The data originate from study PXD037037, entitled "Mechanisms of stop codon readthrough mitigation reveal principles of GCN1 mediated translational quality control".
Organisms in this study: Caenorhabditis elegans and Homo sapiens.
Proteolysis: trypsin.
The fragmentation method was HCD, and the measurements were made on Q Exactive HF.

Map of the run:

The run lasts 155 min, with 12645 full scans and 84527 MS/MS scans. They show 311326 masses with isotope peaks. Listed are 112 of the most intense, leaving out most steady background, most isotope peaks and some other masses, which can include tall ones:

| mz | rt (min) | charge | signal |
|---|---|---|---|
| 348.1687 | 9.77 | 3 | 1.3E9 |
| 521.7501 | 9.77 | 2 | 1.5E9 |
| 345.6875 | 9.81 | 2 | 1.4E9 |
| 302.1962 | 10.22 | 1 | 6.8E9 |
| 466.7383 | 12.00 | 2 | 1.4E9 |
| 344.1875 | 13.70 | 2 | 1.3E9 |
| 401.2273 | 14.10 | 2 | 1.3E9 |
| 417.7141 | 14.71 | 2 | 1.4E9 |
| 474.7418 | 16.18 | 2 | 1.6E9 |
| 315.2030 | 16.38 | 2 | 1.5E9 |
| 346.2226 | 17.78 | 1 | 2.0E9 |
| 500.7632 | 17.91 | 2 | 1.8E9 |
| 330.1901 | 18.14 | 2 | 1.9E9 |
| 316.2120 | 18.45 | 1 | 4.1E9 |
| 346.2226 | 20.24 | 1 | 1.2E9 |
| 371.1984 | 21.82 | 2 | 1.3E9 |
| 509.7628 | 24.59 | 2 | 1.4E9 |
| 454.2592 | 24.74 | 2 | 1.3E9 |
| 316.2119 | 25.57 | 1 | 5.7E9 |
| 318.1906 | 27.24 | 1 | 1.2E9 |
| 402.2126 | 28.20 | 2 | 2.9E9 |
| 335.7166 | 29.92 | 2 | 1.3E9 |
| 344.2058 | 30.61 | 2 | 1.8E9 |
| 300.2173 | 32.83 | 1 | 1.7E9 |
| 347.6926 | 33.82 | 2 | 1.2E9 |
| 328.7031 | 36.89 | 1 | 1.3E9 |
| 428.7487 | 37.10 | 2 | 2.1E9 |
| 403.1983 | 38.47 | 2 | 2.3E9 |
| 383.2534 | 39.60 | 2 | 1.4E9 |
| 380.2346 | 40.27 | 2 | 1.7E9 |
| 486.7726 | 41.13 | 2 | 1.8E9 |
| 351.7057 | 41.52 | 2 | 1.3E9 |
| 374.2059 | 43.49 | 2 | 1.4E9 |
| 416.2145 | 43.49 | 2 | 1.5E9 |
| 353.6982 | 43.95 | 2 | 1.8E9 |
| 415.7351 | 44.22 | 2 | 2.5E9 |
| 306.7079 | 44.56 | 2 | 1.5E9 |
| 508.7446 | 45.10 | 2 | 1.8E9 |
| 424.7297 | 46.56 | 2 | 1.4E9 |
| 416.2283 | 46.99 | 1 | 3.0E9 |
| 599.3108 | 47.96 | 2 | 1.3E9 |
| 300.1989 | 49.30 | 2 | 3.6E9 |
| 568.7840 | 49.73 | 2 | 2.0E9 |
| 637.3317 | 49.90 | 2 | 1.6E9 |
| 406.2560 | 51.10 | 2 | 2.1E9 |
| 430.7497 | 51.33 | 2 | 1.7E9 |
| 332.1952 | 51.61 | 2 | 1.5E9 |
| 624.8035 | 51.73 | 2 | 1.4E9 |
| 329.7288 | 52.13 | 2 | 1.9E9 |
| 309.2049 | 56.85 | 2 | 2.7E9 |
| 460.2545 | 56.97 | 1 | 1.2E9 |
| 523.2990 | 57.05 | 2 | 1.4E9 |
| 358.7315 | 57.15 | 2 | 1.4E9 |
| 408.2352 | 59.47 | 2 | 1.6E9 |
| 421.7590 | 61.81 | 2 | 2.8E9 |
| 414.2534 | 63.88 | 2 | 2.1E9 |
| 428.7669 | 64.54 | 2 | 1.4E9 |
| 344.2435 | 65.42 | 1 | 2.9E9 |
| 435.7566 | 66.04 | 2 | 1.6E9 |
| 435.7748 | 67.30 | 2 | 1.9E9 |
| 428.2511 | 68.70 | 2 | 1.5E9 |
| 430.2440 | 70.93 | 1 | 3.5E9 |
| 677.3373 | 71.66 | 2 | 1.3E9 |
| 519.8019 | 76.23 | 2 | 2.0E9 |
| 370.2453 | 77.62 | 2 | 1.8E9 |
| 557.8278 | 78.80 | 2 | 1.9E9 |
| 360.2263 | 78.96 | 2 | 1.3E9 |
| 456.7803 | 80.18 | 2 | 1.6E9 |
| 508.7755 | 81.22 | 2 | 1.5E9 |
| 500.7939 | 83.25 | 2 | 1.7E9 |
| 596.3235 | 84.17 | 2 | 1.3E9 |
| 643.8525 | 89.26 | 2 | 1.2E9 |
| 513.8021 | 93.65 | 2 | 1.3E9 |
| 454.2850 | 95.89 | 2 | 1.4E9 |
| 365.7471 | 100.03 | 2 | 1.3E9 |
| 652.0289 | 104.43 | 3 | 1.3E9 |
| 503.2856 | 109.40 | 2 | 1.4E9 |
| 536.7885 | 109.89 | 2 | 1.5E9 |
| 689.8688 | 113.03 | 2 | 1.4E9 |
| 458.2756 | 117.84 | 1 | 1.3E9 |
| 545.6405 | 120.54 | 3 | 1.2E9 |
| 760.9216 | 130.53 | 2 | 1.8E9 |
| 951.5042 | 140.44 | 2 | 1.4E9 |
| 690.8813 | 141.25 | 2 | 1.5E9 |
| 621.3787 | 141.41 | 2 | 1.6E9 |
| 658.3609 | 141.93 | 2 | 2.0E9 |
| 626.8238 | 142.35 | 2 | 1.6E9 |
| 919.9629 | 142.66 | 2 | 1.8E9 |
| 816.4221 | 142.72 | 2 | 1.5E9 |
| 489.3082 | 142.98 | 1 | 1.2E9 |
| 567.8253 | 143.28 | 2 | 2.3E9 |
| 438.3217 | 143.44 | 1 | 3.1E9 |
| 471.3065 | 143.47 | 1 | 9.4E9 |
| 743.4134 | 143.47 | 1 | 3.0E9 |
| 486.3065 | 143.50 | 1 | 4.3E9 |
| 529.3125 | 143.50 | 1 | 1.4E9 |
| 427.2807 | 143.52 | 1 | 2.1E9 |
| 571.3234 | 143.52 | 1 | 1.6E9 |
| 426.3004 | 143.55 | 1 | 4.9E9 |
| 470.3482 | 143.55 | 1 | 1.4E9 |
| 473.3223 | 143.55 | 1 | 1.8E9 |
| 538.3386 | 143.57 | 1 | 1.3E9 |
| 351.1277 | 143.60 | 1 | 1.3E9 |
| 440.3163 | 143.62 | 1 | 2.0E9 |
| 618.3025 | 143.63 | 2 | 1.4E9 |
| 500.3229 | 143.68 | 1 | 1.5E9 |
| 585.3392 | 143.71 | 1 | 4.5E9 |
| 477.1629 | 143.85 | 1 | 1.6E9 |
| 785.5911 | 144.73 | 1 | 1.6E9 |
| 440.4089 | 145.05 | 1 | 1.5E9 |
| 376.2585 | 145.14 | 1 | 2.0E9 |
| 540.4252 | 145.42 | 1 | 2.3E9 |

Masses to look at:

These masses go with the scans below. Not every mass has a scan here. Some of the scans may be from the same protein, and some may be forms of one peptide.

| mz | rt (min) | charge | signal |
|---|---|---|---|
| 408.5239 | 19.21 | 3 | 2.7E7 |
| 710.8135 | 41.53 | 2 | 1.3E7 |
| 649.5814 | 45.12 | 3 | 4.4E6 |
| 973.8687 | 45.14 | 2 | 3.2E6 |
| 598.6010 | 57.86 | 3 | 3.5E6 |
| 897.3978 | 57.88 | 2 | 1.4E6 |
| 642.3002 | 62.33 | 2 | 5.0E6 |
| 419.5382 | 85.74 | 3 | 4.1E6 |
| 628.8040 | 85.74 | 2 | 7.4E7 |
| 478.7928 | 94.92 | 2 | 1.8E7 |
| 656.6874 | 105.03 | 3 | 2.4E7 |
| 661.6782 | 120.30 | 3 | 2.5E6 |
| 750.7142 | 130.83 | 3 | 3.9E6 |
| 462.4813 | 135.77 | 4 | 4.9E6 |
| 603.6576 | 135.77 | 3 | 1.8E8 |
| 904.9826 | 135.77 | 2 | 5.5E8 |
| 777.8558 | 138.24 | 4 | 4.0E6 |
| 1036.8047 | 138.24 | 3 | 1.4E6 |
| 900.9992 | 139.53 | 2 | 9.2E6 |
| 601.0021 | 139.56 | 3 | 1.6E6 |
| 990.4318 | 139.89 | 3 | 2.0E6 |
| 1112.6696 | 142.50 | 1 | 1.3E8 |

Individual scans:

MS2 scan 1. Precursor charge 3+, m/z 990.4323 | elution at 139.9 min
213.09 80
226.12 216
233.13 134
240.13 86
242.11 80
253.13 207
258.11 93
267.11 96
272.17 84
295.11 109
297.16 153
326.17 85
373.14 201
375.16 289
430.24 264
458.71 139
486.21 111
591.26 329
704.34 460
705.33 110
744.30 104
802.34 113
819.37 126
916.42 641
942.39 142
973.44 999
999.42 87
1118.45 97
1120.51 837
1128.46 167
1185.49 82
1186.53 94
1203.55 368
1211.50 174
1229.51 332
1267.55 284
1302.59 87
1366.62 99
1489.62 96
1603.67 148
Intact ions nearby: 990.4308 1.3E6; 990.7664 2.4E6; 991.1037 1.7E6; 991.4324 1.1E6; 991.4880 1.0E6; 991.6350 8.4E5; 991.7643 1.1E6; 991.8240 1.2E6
Fragment assignments: no assignments
Candidate peptides: none found

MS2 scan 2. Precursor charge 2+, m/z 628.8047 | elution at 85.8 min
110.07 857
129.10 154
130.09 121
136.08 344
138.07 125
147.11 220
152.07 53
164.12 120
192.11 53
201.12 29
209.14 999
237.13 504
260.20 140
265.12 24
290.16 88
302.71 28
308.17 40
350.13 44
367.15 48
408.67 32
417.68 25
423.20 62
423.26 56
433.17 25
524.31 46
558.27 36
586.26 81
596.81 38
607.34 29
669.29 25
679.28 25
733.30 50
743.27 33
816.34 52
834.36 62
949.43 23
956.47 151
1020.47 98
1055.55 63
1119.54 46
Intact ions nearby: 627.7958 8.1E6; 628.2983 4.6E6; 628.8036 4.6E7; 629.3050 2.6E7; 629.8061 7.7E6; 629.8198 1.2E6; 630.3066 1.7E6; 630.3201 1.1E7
Fragment assignments:
147.11  y_1+
260.20  y_2+
423.26  y_3+
524.31  y_4+
949.43  y_7+
1020.47  y_8+
1119.54  y_9+
237.13  b_2+
308.17  b_3+
423.20  b_4+
586.26  b_5+
733.30  b_6+
367.15  b_6++
417.68  b_7++
129.10  y_1-H2O+
130.09  y_1-NH3+
607.34  y_5-CH4SO+
956.47  y_8-CH4SO+
1055.55  y_9-CH4SO+
290.16  b_3-H2O+
816.34  b_7-H2O+
408.67  b_7-H2O++
209.14  a_2+
558.27  a_5+
596.81  precursor-CH4SO++
265.12  internal-TY
350.13  internal-ADY
110.07  imm(H)
136.08  imm(Y)
Candidate peptides: {"HVADYM[+15.9949]TYLK": "99%"}

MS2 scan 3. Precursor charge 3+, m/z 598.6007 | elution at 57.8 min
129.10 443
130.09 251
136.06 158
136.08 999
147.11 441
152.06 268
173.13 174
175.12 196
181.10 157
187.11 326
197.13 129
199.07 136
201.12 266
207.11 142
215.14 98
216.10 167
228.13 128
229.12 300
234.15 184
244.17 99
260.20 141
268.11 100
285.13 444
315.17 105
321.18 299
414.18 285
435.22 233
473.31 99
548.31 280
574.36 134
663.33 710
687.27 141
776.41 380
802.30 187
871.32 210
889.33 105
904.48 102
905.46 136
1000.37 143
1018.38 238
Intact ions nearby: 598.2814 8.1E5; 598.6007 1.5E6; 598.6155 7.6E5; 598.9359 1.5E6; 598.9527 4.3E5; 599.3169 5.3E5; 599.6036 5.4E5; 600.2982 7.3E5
Fragment assignments:
147.11  y_1+
234.15  y_2+
321.18  y_3+
435.22  y_4+
548.31  y_5+
663.33  y_6+
776.41  y_7+
905.46  y_8+
285.13  b_2+
414.18  b_3+
687.27  b_6+
802.30  b_7+
889.33  b_8+
1018.38  b_9+
129.10  y_1-H2O+
130.09  y_1-NH3+
871.32  b_8-H2O+
1000.37  b_9-H2O+
201.12  internal-ID-CO
228.13  internal-LN
229.12  internal-ID
315.17  internal-LNS
Candidate peptides: {"FHESADDSEIDLNSSK": "99%"}

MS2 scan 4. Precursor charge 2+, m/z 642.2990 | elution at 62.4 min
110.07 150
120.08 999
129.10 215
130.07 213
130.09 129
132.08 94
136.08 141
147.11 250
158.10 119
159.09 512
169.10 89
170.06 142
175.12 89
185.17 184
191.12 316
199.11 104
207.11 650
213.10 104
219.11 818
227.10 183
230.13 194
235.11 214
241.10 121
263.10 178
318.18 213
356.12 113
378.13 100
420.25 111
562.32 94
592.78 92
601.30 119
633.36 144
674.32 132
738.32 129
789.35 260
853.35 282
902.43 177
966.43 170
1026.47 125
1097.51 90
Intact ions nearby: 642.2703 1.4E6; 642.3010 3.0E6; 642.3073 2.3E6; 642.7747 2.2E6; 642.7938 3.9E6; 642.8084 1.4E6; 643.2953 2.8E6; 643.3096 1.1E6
Fragment assignments:
147.11  y_1+
420.25  y_4+
562.32  y_6+
633.36  y_7+
1026.47  y_10+
1097.51  y_11+
129.10  y_1-H2O+
130.09  y_1-NH3+
230.13  a_2+
136.08  imm(Y)
159.09  imm(W)
Candidate peptides: {"WADDYAAATATK": "99%"}

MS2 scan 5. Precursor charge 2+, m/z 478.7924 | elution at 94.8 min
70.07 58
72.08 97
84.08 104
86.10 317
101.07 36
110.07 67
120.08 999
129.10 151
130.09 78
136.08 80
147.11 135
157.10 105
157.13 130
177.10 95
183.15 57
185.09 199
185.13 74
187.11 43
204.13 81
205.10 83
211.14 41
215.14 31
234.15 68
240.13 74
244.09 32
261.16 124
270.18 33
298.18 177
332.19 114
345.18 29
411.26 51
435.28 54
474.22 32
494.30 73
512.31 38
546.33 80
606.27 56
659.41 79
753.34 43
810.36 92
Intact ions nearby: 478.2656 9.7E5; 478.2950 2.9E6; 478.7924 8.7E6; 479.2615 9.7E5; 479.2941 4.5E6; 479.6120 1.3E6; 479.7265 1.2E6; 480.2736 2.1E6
Fragment assignments:
147.11  y_1+
185.13  b_2+
129.10  y_1-H2O+
130.09  y_1-NH3+
157.13  a_2+
298.18  internal-SPL
411.26  internal-SPLL
70.07  imm(P)
72.08  imm(V)
84.08  imm(K-NH3)
86.10  imm(L/I)
Candidate peptides: {"ALVSPLLDK selected as M+1": "20%", "IPSTLANLK": "20%", "other": "60%"}
Another sequence also explains some of the peaks.

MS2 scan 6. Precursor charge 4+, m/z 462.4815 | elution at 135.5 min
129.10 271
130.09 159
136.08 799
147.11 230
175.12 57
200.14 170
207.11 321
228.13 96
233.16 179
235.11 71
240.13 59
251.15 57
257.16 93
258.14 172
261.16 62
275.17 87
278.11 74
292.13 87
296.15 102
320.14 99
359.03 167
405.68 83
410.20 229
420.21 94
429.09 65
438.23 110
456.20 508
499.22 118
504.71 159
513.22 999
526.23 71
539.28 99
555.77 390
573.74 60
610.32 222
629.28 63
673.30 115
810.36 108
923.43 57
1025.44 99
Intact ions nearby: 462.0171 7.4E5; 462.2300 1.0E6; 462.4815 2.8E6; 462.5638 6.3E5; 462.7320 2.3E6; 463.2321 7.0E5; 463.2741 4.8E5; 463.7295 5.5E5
Fragment assignments:
147.11  y_1+
275.17  y_2+
438.23  y_3+
539.28  y_4+
610.32  y_5+
261.16  b_2+
1025.44  b_10+
129.10  y_1-H2O+
130.09  y_1-NH3+
257.16  y_2-H2O+
258.14  y_2-NH3+
629.28  y_11-NH3++
233.16  a_2+
136.08  imm(Y)
Candidate peptides: {"FLAAGLNADNLVATYQK, carrying a calcium ion in place of two protons (+37.947 Da) at an undetermined site": "40%", "other": "60%"}

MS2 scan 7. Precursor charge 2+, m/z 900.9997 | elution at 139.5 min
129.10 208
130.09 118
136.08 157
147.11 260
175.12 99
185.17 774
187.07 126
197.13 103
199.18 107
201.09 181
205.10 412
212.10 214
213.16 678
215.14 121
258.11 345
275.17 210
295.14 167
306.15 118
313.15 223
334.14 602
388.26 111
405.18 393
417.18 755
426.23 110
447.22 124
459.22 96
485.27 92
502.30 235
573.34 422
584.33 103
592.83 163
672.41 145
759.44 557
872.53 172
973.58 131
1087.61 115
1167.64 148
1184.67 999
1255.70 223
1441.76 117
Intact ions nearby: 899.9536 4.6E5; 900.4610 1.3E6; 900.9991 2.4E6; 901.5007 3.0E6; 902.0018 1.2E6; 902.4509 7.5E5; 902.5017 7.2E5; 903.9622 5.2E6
Fragment assignments:
147.11  y_1+
275.17  y_3+
388.26  y_4+
502.30  y_5+
573.34  y_6+
672.41  y_7+
759.44  y_8+
872.53  y_9+
973.58  y_10+
1087.61  y_11+
1184.67  y_12+
592.83  y_12++
1255.70  y_13+
1441.76  y_15+
213.16  b_2+
129.10  y_1-H2O+
130.09  y_1-NH3+
485.27  y_5-NH3+
1167.64  y_12-NH3+
584.33  y_12-NH3++
185.17  a_2+
187.07  internal-GE
197.13  internal-TI-H2O
201.09  internal-EA
205.10  internal-FG
212.10  internal-PN
215.14  internal-TI
258.11  internal-GEA
295.14  internal-PNT-H2O
313.15  internal-PNT
334.14  internal-FGE
405.18  internal-FGEA
426.23  internal-PNTI
Candidate peptides: {"LVFGEAPNTISVANLGAK": "99%"}

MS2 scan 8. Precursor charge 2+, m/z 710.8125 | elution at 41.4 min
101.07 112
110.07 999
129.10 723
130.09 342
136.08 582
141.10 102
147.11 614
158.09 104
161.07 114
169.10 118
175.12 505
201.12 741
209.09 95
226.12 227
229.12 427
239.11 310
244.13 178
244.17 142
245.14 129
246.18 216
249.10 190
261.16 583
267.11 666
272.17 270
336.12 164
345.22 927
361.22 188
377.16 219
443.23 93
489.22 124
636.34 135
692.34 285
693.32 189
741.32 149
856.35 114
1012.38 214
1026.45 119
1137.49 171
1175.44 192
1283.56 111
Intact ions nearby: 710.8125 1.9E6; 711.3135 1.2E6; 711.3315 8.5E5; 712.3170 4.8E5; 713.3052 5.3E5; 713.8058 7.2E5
Fragment assignments: no assignments
Candidate peptides: unidentified

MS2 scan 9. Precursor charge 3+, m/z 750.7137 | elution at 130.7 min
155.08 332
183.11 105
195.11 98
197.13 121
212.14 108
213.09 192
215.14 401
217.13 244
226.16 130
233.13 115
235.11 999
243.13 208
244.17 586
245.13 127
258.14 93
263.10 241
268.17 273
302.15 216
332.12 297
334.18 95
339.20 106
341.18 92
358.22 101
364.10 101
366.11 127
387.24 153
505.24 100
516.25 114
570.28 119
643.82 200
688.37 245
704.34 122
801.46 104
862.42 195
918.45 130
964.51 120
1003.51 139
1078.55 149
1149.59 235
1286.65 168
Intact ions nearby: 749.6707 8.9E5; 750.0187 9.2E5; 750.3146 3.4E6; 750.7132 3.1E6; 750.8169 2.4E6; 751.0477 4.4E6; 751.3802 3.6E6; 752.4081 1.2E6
Fragment assignments:
244.17  y_2+
688.37  y_7+
801.46  y_8+
964.51  y_9+
1078.55  y_10+
1149.59  y_11+
1286.65  y_12+
918.45  y_17++
1003.51  y_19++
245.13  b_2+
302.15  b_3+
643.82  b_12++
226.16  y_2-H2O+
341.18  y_3-NH3+
217.13  a_2+
268.17  internal-PGL
334.18  internal-YLG
339.20  internal-PGLA
Candidate peptides: {"FPGLASDYIHANYLGTATNPK": "99%"}

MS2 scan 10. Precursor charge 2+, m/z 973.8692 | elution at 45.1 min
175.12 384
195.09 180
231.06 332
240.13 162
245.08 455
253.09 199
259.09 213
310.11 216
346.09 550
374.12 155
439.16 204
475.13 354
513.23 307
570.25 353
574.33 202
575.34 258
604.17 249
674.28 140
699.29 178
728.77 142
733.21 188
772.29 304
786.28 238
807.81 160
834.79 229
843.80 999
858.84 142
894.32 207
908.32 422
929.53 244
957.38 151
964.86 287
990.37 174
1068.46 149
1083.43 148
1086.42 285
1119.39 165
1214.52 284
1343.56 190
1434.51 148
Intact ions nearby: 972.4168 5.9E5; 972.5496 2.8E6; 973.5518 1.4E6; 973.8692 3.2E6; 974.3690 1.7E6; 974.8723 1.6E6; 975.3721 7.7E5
Fragment assignments:
513.23  y_4+
570.25  y_5+
699.29  y_6+
957.38  y_8+
1086.42  y_9+
1214.52  y_10+
1343.56  y_11+
858.84  y_14++
231.06  b_2+
346.09  b_3+
475.13  b_4+
604.17  b_5+
733.21  b_6+
1119.39  b_9+
1434.51  b_12+
786.28  b_13++
843.80  b_14++
908.32  b_15++
834.79  b_14-H2O++
964.86  precursor-H2O++
195.09  internal-GH
245.08  internal-DE
253.09  internal-HD
259.09  internal-EE
310.11  internal-GHD
374.12  internal-DEE
439.16  internal-EGHD
Candidate peptides: {"DDDEEEKEEEEGHDEL": "99%"}

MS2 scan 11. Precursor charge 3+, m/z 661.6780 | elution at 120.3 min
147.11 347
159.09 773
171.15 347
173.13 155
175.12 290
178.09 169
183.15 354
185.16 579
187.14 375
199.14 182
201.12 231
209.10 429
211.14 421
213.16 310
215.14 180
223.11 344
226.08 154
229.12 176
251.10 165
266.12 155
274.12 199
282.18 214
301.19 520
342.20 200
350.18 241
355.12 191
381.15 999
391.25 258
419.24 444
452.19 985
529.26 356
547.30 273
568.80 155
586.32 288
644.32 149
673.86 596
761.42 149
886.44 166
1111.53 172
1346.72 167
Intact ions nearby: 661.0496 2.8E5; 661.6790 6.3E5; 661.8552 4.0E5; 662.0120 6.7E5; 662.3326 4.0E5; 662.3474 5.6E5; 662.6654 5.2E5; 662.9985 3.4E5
Fragment assignments:
147.11  y_1+
586.32  y_5+
886.44  y_7+
1346.72  y_11+
673.86  y_11++
251.10  b_2+
223.11  a_2+
159.09  imm(W)
Candidate peptides: {"YSWSIPLIHHYPNVEK": "90%"}

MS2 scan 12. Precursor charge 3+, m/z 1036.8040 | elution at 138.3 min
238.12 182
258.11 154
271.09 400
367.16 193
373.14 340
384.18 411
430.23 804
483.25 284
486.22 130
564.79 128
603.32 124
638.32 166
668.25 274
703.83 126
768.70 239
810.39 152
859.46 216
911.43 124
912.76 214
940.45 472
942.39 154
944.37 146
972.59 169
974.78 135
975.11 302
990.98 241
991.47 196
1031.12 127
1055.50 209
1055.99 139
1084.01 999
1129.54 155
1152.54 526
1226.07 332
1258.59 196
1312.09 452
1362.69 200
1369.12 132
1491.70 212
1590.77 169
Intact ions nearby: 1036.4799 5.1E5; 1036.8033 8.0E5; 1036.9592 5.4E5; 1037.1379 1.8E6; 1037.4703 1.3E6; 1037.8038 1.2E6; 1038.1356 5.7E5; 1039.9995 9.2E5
Fragment assignments:
859.46  y_7+
430.23  y_7++
564.79  y_10++
638.32  y_11++
703.83  y_12++
810.39  y_14++
940.45  y_16++
990.98  y_17++
1055.50  y_18++
1084.01  y_19++
1152.54  y_20++
1226.07  y_21++
1312.09  y_23++
974.78  y_26+++
258.11  b_3+
373.14  b_4+
486.22  b_5+
942.39  b_9+
1258.59  y_11-NH3+
1031.12  precursor-NH3+++
975.11  y_26+++ isotope
Candidate peptides: {"ADADLGDFHGETPYNVMFGPDIC[+57.0215]GPTRR": "99%"}

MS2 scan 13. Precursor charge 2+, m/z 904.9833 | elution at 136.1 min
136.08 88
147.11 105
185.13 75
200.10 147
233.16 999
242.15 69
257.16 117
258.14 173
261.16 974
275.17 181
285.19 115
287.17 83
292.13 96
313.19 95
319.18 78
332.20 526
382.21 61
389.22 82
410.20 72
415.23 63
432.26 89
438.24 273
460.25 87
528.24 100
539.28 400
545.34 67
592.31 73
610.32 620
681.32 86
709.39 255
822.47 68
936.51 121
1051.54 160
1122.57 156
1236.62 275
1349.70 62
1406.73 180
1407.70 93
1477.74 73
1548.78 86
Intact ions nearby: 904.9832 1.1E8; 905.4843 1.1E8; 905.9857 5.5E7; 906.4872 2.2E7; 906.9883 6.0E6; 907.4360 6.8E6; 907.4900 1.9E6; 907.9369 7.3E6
Fragment assignments:
147.11  y_1+
275.17  y_2+
438.24  y_3+
539.28  y_4+
610.32  y_5+
709.39  y_6+
822.47  y_7+
936.51  y_8+
1051.54  y_9+
1122.57  y_10+
1236.62  y_11+
1349.70  y_12+
1406.73  y_13+
261.16  b_2+
332.20  b_3+
460.25  b_5+
257.16  y_2-H2O+
258.14  y_2-NH3+
592.31  y_5-H2O+
233.16  a_2+
432.26  a_5+
185.13  internal-LA
200.10  internal-AAG
242.15  internal-AGL
313.19  internal-LAAG
136.08  imm(Y)
Candidate peptides: {"FLAAGLNADNLVATYQK": "99%"}

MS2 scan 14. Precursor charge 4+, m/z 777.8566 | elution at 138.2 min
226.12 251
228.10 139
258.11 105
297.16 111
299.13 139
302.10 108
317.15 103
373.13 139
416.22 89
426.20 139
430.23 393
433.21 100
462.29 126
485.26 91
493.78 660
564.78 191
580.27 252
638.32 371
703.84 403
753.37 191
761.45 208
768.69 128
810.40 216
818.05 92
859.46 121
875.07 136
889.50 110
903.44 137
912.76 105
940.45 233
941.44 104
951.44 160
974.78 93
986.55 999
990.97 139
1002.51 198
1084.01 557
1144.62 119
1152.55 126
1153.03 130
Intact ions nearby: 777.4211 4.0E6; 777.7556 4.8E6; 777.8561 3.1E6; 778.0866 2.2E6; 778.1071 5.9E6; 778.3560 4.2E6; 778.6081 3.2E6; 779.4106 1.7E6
Same neutral mass as scan 12, at another charge and at about the same time. The peaks in common include that scan's y_10++, y_11++, y_12++, y_14++, y_16++, y_17++, y_19++ and y_26+++.
Fragment assignments:
859.46  y_7+
430.23  y_7++
564.78  y_10++
638.32  y_11++
703.84  y_12++
753.37  y_13++
810.40  y_14++
940.45  y_16++
990.97  y_17++
1084.01  y_19++
768.69  y_20+++
875.07  y_23+++
912.76  y_24+++
974.78  y_26+++
258.11  b_3+
373.13  b_4+
302.10  internal-DAD
433.21  internal-LGDF
Candidate peptides: {"ADADLGDFHGETPYNVMFGPDIC[+57.0215]GPTRR": "99%"}

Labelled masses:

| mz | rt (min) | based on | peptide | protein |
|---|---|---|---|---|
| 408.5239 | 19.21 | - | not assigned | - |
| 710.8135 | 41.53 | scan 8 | not assigned | - |
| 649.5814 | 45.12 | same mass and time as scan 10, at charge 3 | DDDEEEKEEEEGHDEL | crt-1 |
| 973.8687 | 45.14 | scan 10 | DDDEEEKEEEEGHDEL | crt-1 |
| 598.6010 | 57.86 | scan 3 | FHESADDSEIDLNSSK | sun-1 |
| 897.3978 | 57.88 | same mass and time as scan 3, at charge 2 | FHESADDSEIDLNSSK | sun-1 |
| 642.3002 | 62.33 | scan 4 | WADDYAAATATK | Protein-tyrosine phosphatase (O01555) |
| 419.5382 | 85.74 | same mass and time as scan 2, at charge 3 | HVADYM[+15.9949]TYLK | rpl-5 |
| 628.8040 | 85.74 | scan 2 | HVADYM[+15.9949]TYLK | rpl-5 |
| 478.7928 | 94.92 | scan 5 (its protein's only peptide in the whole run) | ALVSPLLDK selected as M+1 (only a guess) | let-355, if the peptide is right (rests on one peptide) |
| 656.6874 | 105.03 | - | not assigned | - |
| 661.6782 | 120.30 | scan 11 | YSWSIPLIHHYPNVEK | acl-6 |
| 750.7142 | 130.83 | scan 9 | FPGLASDYIHANYLGTATNPK | Protein-tyrosine phosphatase (O01555) |
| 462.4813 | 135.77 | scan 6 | FLAAGLNADNLVATYQK with a calcium ion in place of two protons (+37.947 Da) (unlocalised) (only a guess) | rpl-5, if the peptide is right |
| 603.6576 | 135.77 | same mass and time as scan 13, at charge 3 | FLAAGLNADNLVATYQK | rpl-5 |
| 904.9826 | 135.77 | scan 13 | FLAAGLNADNLVATYQK | rpl-5 |
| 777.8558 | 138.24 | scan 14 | ADADLGDFHGETPYNVMFGPDIC[+57.0215]GPTRR | crt-1 |
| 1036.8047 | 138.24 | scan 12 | ADADLGDFHGETPYNVMFGPDIC[+57.0215]GPTRR | crt-1 |
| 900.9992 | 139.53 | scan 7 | LVFGEAPNTISVANLGAK | Protein-tyrosine phosphatase (O01555) |
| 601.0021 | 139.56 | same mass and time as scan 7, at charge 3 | LVFGEAPNTISVANLGAK | Protein-tyrosine phosphatase (O01555) |
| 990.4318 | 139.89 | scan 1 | not assigned | - |
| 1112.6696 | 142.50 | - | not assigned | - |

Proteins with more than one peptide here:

- Scans 2 and 13: 2 peptides of Large ribosomal subunit protein uL18 (rpl-5, P49405). These scans cover residues 202-211 and 225-241 of its 293 residues. Scan 6 may belong here too.
- Scans 4, 7 and 9: 3 peptides of Protein-tyrosine phosphatase (CELE_F47B3.1, O01555). These scans cover residues 114-134, 188-205 and 352-363 of its 363 residues.
- Scans 10, 12 and 14: 2 peptides of Calreticulin (crt-1, P27798). These scans cover residues 111-138 and 380-395 of its 395 residues.